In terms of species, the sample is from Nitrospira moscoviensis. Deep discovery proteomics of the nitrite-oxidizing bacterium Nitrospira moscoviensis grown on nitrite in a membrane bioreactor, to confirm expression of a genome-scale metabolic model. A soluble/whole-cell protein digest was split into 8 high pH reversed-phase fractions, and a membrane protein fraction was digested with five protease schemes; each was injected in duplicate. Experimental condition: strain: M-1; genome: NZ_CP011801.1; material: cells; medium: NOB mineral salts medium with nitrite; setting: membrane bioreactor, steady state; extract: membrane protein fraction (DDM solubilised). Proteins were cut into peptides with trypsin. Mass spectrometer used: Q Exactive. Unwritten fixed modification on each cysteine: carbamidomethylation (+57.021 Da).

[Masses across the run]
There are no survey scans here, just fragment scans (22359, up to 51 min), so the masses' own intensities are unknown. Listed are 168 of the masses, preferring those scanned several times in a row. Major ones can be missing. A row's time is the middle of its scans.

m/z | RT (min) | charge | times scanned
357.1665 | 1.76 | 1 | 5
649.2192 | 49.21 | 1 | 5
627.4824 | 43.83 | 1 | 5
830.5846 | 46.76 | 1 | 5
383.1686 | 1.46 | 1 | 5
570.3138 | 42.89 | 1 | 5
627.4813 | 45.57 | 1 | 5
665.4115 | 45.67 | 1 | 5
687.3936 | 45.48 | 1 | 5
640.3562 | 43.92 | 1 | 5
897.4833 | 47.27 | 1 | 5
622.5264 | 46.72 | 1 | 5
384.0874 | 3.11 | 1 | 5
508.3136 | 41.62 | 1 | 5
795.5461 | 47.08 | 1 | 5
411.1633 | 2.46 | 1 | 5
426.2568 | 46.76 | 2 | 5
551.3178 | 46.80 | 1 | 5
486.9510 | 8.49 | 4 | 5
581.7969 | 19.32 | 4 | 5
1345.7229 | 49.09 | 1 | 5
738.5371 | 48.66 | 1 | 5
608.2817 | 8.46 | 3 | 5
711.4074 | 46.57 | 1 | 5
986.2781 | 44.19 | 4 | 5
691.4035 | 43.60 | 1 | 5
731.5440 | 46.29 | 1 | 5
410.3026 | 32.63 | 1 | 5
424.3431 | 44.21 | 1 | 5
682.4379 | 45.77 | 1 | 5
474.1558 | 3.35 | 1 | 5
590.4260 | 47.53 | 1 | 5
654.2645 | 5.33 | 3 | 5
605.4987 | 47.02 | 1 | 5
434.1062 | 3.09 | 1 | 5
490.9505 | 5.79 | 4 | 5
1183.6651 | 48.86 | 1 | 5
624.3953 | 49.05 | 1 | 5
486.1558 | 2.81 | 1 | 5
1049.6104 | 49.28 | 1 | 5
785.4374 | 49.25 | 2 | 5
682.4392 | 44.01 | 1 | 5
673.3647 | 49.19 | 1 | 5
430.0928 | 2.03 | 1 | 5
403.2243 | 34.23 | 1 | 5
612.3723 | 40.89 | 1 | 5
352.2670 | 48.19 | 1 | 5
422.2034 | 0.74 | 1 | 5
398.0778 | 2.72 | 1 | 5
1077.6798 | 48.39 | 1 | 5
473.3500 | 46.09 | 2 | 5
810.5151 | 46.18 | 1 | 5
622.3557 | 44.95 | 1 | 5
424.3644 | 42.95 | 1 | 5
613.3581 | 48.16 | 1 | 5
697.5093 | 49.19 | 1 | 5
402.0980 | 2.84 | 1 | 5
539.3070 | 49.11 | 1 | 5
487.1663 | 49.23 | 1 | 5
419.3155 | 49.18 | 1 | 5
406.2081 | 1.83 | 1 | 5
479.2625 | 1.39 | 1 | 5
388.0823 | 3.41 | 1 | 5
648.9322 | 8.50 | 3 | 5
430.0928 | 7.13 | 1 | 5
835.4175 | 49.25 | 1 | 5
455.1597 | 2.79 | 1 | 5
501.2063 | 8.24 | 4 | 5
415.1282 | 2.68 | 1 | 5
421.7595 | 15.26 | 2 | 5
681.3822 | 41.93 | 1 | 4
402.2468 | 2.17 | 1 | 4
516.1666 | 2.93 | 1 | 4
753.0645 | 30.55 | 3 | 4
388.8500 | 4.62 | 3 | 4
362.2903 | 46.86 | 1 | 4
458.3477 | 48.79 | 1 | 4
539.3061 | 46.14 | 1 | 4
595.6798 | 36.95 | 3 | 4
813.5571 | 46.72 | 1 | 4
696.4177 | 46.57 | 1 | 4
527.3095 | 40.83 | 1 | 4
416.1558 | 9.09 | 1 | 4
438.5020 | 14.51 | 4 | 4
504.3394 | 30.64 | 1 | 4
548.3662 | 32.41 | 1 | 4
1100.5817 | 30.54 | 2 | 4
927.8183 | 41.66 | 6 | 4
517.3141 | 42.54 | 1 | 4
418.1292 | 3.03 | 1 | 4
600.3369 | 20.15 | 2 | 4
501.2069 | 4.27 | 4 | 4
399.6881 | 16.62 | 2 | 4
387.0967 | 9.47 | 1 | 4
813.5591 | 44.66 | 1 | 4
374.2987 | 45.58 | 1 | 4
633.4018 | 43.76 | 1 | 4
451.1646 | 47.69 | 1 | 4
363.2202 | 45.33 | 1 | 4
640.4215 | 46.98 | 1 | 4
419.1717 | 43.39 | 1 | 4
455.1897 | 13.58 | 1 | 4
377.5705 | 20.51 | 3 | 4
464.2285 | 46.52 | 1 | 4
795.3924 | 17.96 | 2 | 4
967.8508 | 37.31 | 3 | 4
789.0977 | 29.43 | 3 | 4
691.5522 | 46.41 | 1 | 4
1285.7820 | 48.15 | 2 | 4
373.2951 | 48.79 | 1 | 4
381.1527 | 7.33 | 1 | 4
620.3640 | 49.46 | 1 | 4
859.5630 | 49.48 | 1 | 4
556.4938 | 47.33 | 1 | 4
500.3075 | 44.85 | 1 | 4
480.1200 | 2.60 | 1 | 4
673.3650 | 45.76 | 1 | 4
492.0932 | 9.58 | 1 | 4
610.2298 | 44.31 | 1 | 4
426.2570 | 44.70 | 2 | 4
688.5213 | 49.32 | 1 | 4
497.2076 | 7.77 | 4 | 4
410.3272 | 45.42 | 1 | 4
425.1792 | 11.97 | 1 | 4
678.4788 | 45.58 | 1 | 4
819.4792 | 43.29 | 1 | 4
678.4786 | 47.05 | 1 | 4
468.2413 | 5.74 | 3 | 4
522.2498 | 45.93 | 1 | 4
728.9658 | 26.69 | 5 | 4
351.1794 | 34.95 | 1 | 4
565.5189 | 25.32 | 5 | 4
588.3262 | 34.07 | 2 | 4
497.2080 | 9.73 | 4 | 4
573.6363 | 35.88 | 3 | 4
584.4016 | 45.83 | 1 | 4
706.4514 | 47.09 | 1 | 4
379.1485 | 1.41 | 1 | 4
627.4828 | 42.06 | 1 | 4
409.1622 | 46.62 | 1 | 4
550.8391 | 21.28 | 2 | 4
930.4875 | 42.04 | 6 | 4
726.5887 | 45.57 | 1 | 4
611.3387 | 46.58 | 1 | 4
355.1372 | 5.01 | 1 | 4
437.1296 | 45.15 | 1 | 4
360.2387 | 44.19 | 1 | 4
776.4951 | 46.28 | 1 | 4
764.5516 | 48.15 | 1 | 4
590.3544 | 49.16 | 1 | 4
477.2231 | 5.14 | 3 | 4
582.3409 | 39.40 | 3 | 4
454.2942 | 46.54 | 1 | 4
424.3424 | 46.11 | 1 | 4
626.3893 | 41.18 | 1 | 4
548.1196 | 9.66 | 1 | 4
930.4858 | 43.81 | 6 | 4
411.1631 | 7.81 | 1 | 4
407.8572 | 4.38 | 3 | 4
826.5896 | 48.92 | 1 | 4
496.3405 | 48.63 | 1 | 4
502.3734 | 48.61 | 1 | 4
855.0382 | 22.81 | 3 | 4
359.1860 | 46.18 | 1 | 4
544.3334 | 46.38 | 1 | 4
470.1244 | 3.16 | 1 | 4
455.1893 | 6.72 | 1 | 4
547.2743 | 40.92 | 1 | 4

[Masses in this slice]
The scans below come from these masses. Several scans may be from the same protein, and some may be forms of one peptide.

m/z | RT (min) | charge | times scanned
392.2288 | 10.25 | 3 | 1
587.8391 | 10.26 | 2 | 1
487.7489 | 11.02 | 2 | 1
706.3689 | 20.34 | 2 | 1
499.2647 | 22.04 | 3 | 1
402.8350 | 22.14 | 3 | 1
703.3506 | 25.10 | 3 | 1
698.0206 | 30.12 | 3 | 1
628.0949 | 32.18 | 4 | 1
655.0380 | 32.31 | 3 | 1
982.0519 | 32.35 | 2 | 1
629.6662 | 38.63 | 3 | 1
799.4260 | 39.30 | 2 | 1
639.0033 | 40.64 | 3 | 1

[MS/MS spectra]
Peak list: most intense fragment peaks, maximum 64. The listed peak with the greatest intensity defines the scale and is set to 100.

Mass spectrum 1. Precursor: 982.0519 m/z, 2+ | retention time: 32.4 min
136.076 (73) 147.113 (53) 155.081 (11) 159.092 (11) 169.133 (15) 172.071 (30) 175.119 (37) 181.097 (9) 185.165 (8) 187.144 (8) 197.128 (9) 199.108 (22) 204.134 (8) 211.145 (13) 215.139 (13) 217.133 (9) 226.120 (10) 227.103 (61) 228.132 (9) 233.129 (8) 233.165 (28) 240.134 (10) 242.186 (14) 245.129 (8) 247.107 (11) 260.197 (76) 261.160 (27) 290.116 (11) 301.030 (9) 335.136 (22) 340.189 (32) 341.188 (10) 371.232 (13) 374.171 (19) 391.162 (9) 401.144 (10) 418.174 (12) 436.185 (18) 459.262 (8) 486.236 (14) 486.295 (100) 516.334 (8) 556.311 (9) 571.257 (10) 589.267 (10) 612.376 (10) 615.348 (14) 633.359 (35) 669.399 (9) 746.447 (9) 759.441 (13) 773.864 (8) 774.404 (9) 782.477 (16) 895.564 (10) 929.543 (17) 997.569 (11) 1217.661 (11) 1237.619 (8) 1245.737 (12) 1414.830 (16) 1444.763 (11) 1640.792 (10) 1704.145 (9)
Fragment matches:
136.076: imm. Y
147.113: y1
172.071: b2
187.144: TL-CO internal
197.128: TL-H2O internal
199.108: PE-CO internal
215.139: TL internal
217.133: FP-CO internal
227.103: PE internal
233.165: IF-CO internal
242.186: y2-H2O
245.129: FP internal
260.197: y2
261.160: IF internal
335.136: b3
340.189: PEI internal
371.232: y3-H2O
374.171: FPE internal
418.174: b4-H2O
436.185: b4
486.295: y4
589.267: b6-NH3
615.348: y5-H2O
633.359: y5
746.447: y6
1217.661: b11
1414.830: y12
Suggested sequence: GNYTLGLKEQLIFPEIK, 99%
From: Large ribosomal subunit protein uL5 (rplE, A0A0K2G9J7)

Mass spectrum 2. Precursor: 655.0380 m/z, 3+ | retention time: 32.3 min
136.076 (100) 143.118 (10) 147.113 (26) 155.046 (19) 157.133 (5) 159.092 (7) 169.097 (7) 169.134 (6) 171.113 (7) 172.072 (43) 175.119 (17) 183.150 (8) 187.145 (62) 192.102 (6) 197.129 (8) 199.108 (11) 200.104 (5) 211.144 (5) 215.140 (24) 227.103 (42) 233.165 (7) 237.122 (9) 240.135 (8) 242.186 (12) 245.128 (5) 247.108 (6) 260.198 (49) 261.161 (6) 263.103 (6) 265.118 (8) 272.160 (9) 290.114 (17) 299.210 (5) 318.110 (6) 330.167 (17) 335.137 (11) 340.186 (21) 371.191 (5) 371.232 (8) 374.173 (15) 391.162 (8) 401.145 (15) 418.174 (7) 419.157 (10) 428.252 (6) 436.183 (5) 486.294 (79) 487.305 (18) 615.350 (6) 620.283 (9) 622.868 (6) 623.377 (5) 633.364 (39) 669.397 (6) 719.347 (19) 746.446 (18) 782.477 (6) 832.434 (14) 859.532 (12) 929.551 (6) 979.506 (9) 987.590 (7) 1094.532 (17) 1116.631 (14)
Same neutral mass as scan 1, at another charge and at about the same time. Shared peaks include scan 1's b2, b3, b4, y1, y2, y4, y5 and y6.
Fragment matches:
136.076: imm. Y
143.118: LG-CO internal
147.113: y1
155.046: b2-NH3
171.113: LG internal
172.072: b2
187.145: TL-CO internal
197.129: TL-H2O internal
199.108: PE-CO internal
215.140: TL internal
227.103: PE internal
233.165: IF-CO internal
237.122: YT-CO internal
242.186: y2-H2O
245.128: FP internal
247.108: YT-H2O internal
260.198: y2
261.161: IF internal
265.118: YT internal
272.160: TLG internal
299.210: GLK internal
318.110: b3-NH3
335.137: b3
340.186: PEI internal
371.191: EQL internal
371.232: y3-H2O
374.173: FPE internal
418.174: b4-H2O
419.157: b4-NH3
428.252: GLKE internal
436.183: b4
486.294: y4
615.350: y5-H2O
622.868: y10++
633.364: y5
746.446: y6
859.532: y7
987.590: y8
1116.631: y9
Suggested sequence: GNYTLGLKEQLIFPEIK, 99%
From: Large ribosomal subunit protein uL5 (rplE, A0A0K2G9J7)

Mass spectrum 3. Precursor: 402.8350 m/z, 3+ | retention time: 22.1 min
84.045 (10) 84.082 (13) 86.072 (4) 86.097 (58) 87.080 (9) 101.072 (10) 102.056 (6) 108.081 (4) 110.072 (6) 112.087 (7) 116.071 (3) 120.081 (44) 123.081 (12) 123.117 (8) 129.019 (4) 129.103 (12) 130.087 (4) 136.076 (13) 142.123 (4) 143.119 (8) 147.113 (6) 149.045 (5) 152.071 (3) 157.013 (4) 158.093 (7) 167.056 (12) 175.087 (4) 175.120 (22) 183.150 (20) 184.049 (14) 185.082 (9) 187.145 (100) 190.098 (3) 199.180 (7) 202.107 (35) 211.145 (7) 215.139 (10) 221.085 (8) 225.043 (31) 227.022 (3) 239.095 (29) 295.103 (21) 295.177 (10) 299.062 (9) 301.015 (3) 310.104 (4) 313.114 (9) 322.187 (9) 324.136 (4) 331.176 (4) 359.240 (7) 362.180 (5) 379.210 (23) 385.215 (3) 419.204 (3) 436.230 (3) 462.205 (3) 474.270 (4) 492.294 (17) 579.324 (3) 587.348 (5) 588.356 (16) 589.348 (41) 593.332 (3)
Fragment matches: none made
Suggested sequence: unknown

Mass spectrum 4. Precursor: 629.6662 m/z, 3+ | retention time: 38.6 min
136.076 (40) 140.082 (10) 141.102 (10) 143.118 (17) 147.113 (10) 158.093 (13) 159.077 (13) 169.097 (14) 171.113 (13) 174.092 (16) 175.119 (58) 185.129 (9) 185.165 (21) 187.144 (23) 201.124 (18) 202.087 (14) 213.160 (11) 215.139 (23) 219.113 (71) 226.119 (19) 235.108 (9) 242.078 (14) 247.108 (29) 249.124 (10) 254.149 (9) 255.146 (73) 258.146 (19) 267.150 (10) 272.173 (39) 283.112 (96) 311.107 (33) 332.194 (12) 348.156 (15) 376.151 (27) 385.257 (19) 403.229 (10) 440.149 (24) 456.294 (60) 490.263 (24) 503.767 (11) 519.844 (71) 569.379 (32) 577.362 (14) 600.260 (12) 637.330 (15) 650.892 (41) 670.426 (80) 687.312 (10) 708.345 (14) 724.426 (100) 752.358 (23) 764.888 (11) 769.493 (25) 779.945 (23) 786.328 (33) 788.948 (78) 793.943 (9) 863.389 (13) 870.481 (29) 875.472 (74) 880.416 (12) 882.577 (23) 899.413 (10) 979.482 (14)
Fragment matches:
136.076: imm. Y
158.093: y1-NH3
175.119: y1
185.129: LA internal
185.165: LV-CO internal
187.144: TL-CO internal
201.124: VT internal
213.160: LV internal
215.139: TL internal
247.108: b2-CH4SO
255.146: y2-NH3
272.173: y2
283.112: a2
311.107: b2
376.151: b3-CH4SO
385.257: y3
440.149: b3
456.294: y4
519.844: y9++
569.379: y5
577.362: y10++
650.892: y11++
670.426: y6
724.426: y12++
769.493: y7
779.945: y13-H2O++
788.948: y13++
870.481: y14++
882.577: y8
Suggested sequence: M(ox)YEFFDRLVTLALPR, 99%
From: Large ribosomal subunit protein uL5 (rplE, A0A0K2G9J7)

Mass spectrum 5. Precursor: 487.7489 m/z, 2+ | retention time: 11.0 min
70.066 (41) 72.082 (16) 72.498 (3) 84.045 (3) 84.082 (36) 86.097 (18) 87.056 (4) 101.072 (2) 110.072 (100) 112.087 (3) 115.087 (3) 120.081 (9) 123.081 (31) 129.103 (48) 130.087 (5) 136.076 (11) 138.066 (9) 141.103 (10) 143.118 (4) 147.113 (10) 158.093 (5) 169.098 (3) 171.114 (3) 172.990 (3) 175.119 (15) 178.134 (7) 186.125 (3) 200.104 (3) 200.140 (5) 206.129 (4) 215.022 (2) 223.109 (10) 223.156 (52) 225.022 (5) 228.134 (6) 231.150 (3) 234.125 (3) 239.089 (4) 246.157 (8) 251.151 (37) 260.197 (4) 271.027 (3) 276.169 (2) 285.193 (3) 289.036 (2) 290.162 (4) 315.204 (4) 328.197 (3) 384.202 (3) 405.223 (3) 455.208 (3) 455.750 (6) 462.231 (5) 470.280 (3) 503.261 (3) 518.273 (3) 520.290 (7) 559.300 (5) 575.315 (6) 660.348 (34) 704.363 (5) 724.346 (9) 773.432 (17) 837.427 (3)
Fragment matches:
70.066: imm. P
86.097: imm. L/I
110.072: imm. H
112.087: imm. R-NH3
120.081: imm. F
143.118: LG-CO internal
171.114: LG internal
223.156: a2
251.151: b2
276.169: y2
290.162: b3-H2O
405.223: y3-H2O
455.208: b4
455.750: prec-CH4SO++
503.261: y4-NH3
520.290: y4
660.348: y6-CH4SO
724.346: y6
773.432: y7-CH4SO
837.427: y7
Suggested sequence: HLGM(ox)PFRT, 98%
From: Large ribosomal subunit protein uL5 (rplE, A0A0K2G9J7)

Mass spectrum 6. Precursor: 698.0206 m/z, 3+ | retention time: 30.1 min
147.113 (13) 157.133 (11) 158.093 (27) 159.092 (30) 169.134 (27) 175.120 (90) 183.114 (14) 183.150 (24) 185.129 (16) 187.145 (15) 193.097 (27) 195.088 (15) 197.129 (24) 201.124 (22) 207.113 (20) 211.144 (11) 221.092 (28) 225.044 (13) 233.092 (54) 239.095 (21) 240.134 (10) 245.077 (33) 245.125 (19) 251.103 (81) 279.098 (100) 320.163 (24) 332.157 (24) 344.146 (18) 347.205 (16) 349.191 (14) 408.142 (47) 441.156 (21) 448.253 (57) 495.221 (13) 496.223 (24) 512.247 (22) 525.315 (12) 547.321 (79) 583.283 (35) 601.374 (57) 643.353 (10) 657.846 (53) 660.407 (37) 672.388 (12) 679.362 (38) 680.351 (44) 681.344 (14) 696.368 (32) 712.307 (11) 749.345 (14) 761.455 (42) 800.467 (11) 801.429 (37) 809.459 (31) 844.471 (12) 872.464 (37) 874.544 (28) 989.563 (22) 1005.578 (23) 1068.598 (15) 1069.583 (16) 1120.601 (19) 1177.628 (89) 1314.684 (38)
Fragment matches:
158.093: y1-NH3
175.120: y1
183.114: SI-H2O internal
195.088: HG internal
201.124: SI internal
245.077: DE internal
251.103: a2
279.098: b2
344.146: DEV internal
347.205: y3
408.142: b3
441.156: HGMD internal
448.253: y4
547.321: y5
657.846: y12++
660.407: y6
761.455: y7
874.544: y8
989.563: y9
1120.601: y10
1177.628: y11
1314.684: y12
Suggested sequence: YDEVASIHGMDITIVTTAR, 99%
From: Large ribosomal subunit protein uL5 (rplE, A0A0K2G9J7)

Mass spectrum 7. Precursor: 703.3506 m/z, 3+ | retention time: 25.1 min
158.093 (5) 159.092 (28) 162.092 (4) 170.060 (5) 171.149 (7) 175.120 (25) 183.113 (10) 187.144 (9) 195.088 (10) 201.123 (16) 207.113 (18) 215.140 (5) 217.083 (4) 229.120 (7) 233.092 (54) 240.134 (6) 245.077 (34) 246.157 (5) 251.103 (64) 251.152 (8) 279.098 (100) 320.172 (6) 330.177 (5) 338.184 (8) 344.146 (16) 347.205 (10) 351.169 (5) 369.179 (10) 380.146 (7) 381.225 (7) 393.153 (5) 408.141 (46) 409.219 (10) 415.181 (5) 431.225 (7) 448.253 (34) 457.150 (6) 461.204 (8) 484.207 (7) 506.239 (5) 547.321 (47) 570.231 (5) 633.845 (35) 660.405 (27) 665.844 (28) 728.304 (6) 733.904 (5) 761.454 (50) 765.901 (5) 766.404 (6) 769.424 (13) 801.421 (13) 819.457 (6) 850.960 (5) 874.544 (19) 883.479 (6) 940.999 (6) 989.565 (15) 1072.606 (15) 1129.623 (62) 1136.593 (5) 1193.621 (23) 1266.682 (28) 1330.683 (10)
Relative to scan 6, the neutral mass is about 15.99 Da heavier. Recurring here: scan 6's y1, y3, y4, y5, y6, y7, y8 and y9. Moved by the same mass, divided by the ion's charge: that scan's y10 to 1136.593, y11 to 1193.621, y12 to 1330.683, y12++ to 665.844.
Fragment matches:
158.093: y1-NH3
175.120: y1
183.113: SI-H2O internal
187.144: IT-CO internal
195.088: HG internal
201.123: SI internal
215.140: IT internal
217.083: DE-CO internal
229.120: EV internal
245.077: DE internal
246.157: y2
251.103: a2
251.152: IH internal
279.098: b2
320.172: SIH-H2O internal
330.177: y3-NH3
338.184: SIH internal
344.146: DEV internal
347.205: y3
380.146: a3
408.141: b3
409.219: ASIH internal
415.181: DEVA internal
431.225: y4-NH3
448.253: y4
457.150: HGM(ox)D internal
547.321: y5
633.845: y12-CH4SO++
660.405: y6
665.844: y12++
733.904: y14-CH4SO++
761.454: y7
765.901: y14++
766.404: y14++ isotope
769.424: y15-CH4SO++
801.421: y15++
850.960: y16++
874.544: y8
989.565: y9
1072.606: y10-CH4SO
1129.623: y11-CH4SO
1136.593: y10
1193.621: y11
1266.682: y12-CH4SO
1330.683: y12
Suggested sequence: YDEVASIHGM(ox)DITIVTTAR, 99%
From: Large ribosomal subunit protein uL5 (rplE, A0A0K2G9J7)

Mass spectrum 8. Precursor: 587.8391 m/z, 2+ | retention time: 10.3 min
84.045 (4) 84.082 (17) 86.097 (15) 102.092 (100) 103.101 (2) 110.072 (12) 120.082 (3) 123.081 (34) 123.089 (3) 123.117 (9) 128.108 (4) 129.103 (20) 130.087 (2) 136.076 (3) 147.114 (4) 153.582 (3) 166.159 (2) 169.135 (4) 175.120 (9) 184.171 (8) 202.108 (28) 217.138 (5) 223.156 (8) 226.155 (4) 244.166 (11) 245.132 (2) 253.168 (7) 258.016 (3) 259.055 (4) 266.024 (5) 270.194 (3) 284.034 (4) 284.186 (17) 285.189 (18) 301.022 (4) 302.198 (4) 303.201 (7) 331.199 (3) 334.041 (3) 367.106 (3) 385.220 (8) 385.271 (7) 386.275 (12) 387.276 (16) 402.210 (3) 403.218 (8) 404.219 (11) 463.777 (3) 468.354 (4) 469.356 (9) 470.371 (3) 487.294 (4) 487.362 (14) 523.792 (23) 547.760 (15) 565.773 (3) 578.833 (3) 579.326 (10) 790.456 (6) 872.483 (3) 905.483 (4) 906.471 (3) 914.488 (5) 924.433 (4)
Fragment matches:
84.082: imm. K-NH3
86.097: imm. L/I
120.082: imm. F
129.103: y1-H2O
130.087: y1-NH3
147.114: y1
226.155: y2-H2O
244.166: y2
253.168: b2-NH3
270.194: b2
331.199: y3
385.220: b3
487.294: y5
578.833: prec-H2O++
579.326: prec-NH3++
790.456: y7
905.483: y8
914.488: b8-NH3
Suggested sequence: IRDFRGVSPK, 99%
From: Large ribosomal subunit protein uL5 (rplE, A0A0K2G9J7)

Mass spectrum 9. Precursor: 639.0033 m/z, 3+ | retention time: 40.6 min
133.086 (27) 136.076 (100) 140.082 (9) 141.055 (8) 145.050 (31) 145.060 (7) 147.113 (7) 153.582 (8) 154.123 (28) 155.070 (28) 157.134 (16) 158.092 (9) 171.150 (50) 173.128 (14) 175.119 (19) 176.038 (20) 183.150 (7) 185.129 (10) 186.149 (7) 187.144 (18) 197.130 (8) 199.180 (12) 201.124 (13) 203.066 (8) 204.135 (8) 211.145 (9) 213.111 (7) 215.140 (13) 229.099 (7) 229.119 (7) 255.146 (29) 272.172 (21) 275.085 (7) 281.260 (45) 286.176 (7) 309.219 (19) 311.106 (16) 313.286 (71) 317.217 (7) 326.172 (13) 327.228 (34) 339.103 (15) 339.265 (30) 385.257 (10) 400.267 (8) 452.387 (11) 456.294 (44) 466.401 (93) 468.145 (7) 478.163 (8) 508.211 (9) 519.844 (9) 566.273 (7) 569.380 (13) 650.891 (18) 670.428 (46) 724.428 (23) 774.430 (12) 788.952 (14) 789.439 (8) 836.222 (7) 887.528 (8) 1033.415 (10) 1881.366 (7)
Against scan 4, the neutral mass is about 28.01 Da heavier. Recurring here: scan 4's y3, y4, y5, y6, y9++, y11++, y12++ and y13++.
Fragment matches:
136.076: imm. Y
158.092: y1-NH3
175.119: y1
176.038: b1
255.146: y2-NH3
272.172: y2
286.176: TLA internal
311.106: a2
339.103: b2
385.257: y3
456.294: y4
468.145: b3
508.211: b7-H2O++
519.844: y9++
566.273: FFDR internal
569.380: y5
650.891: y11++
670.428: y6
724.428: y12++
788.952: y13++
1033.415: b7
Suggested sequence: (fo)-M(ox)YEFFDRLVTLALPR, 90%
From: Large ribosomal subunit protein uL5 (rplE, A0A0K2G9J7)

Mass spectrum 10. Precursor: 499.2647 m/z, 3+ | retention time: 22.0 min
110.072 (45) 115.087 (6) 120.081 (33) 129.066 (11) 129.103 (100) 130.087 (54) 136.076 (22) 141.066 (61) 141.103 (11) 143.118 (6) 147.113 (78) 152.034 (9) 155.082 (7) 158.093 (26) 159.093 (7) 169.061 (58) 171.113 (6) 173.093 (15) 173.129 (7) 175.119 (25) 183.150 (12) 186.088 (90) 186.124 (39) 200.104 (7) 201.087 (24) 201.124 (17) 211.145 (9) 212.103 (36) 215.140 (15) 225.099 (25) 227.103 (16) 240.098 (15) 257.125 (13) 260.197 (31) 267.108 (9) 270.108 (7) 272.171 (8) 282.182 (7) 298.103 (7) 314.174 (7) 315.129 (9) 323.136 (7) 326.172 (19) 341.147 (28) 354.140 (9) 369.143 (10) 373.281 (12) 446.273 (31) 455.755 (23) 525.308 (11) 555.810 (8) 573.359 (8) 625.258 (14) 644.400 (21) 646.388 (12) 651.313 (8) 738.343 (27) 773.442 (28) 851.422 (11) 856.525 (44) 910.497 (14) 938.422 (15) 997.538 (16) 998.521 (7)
Fragment matches:
110.072: imm. H
129.103: y1-H2O
130.087: y1-NH3
147.113: y1
158.093: a2
169.061: b2-NH3
186.088: b2
240.098: b3-NH3
257.125: b3
260.197: y2
314.174: AEI internal
315.129: NAE internal
354.140: SHE internal
369.143: b4-NH3
373.281: y3
455.755: y8++
555.810: y10++
573.359: y5
644.400: y6
773.442: y7
910.497: y8
997.538: y9
Suggested sequence: ANAEISHEAAELLK, 99%
From: Lipoprotein (NITMOv2_2897, A0A0K2GEC4)

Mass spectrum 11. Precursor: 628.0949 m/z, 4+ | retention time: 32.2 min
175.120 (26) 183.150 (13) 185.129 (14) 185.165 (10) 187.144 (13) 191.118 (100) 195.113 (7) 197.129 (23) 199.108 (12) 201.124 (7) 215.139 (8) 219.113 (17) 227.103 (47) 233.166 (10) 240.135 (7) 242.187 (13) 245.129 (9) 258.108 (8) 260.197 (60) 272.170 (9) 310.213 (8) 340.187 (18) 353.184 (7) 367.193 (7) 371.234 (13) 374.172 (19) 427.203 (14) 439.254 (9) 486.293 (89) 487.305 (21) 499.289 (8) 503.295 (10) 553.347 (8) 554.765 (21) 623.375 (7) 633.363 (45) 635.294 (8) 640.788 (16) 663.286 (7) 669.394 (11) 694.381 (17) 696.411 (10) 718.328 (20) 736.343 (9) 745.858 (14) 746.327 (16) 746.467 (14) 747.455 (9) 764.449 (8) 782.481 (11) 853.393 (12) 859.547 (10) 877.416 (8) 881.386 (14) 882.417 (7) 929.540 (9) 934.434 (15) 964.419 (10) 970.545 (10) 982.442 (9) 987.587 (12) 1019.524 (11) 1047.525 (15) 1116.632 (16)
Relative to scan 2, this peptide measures about 546.26 Da heavier. The peaks in common include scan 2's y2, y4, y5, y8 and y9. Moved by the same mass: scan 2's b2 to 718.328 (b7 here), b3 to 881.386 (b8 here), b4 to 982.442 (b9 here).
Fragment matches:
187.144: TL-CO internal
191.118: a2
197.129: TL-H2O internal
199.108: PE-CO internal
215.139: TL internal
219.113: b2
227.103: PE internal
242.187: y2-H2O
245.129: FP internal
258.108: EQ internal
260.197: y2
340.187: PEI internal
371.234: y3-H2O
374.172: FPE internal
486.293: y4
499.289: LKEQ internal
633.363: y5
718.328: b7
853.393: a8
881.386: b8
982.442: b9
987.587: y8
1116.632: y9
Suggested sequence: AFDGRGNYTLGLKEQLIFPEIK, 90%
From: Large ribosomal subunit protein uL5 (rplE, A0A0K2G9J7)

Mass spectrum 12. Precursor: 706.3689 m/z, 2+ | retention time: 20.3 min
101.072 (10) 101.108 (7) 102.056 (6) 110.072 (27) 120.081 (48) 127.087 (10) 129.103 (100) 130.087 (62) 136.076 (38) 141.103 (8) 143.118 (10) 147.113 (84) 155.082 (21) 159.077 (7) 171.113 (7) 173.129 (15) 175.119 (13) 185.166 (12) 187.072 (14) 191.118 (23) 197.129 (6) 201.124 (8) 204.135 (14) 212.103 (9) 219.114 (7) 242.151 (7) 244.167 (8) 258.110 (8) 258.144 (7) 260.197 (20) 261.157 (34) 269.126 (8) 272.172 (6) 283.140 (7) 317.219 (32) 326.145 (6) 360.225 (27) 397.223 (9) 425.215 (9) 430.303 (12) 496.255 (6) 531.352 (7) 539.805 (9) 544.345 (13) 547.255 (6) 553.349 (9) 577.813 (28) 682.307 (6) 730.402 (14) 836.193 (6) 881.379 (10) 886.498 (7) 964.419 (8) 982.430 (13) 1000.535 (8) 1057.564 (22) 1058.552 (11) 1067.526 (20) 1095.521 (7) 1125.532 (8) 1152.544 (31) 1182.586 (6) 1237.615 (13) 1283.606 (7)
Relative to scan 11, the neutral mass is about 1097.63 Da lighter. Shared peaks include that scan's b2, b8, b9 and y2.
Fragment matches:
101.108: imm. K
120.081: imm. F
129.103: y1-H2O
130.087: y1-NH3
136.076: imm. Y
143.118: LG-CO internal
147.113: y1
171.113: LG internal
191.118: a2
219.114: b2
260.197: y2
317.219: y3
430.303: y4
531.352: y5
539.805: y10++
547.255: b5
881.379: b8
964.419: b9-H2O
982.430: b9
1067.526: a10
1095.521: b10
1152.544: b11
Suggested sequence: AFDGRGNYTLGLK, 99%
From: Large ribosomal subunit protein uL5 (rplE, A0A0K2G9J7)

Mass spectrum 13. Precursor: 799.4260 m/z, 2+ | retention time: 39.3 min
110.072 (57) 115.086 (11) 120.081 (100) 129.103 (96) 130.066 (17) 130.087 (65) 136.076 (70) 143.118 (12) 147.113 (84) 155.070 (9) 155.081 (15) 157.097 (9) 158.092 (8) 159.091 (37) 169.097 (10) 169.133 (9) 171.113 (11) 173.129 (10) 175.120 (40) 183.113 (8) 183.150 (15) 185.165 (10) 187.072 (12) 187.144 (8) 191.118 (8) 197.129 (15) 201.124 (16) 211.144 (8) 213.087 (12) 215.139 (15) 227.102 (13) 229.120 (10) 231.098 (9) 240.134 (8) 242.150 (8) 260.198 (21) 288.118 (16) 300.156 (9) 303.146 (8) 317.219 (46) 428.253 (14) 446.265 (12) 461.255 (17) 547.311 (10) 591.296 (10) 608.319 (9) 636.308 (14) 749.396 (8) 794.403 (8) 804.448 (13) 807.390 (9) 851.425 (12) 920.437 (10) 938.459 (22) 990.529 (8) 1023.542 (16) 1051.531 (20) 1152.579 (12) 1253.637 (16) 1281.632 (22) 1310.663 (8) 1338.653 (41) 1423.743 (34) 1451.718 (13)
Fragment matches: none made
Suggested sequence: unassigned

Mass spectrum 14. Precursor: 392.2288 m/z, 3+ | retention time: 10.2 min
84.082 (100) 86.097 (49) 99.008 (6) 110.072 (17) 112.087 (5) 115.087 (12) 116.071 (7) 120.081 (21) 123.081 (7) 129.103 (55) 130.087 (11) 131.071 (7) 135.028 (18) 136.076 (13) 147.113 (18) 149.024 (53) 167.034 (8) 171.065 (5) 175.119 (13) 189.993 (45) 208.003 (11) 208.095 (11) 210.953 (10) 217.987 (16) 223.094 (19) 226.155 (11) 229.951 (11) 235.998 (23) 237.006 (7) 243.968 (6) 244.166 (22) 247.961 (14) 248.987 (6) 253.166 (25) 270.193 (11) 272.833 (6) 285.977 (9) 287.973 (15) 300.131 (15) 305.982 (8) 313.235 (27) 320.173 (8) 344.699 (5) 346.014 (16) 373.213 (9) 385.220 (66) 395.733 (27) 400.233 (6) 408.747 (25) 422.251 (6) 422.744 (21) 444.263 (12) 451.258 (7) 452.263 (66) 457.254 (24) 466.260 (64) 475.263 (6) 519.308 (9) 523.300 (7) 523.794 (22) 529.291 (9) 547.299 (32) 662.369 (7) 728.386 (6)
Same neutral mass as scan 8, in a different charge state and at about the same time. Shared peaks include that scan's b2, b3, y1 and y2.
Fragment matches:
84.082: imm. K-NH3
86.097: imm. L/I
112.087: imm. R-NH3
120.081: imm. F
129.103: y1-H2O
130.087: y1-NH3
147.113: y1
226.155: y2-H2O
244.166: y2
253.166: b2-NH3
270.193: b2
344.699: b5++
373.213: b6++
385.220: b3
395.733: y7++
400.233: RGVS internal
422.744: b7++
457.254: b8-H2O++
466.260: b8++
728.386: b6-NH3
Suggested sequence: IRDFRGVSPK, 99%
From: Large ribosomal subunit protein uL5 (rplE, A0A0K2G9J7)

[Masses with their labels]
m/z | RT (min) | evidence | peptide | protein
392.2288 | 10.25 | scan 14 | IRDFRGVSPK | rplE
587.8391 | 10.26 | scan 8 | IRDFRGVSPK | rplE
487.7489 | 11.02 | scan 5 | HLGM(ox)PFRT | rplE
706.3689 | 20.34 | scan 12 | AFDGRGNYTLGLK | rplE
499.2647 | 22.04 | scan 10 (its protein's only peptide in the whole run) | ANAEISHEAAELLK | Lipoprotein (A0A0K2GEC4) (rests on one peptide)
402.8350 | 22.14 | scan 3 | unassigned | -
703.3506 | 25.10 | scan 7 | YDEVASIHGM(ox)DITIVTTAR | rplE
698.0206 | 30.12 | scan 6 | YDEVASIHGMDITIVTTAR | rplE
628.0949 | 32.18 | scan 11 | AFDGRGNYTLGLKEQLIFPEIK | rplE
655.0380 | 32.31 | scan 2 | GNYTLGLKEQLIFPEIK | rplE
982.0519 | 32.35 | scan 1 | GNYTLGLKEQLIFPEIK | rplE
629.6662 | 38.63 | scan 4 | M(ox)YEFFDRLVTLALPR | rplE
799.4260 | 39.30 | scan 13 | unassigned | -
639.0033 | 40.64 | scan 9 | (fo)-M(ox)YEFFDRLVTLALPR | rplE

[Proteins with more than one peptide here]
- Scans 1, 2, 4, 5, 6, 7, 8, 9, 11, 12 and 14: 7 peptides of Large ribosomal subunit protein uL5 (rplE, A0A0K2G9J7). These scans cover residues 132-197 and 208-215 of its 215 residues.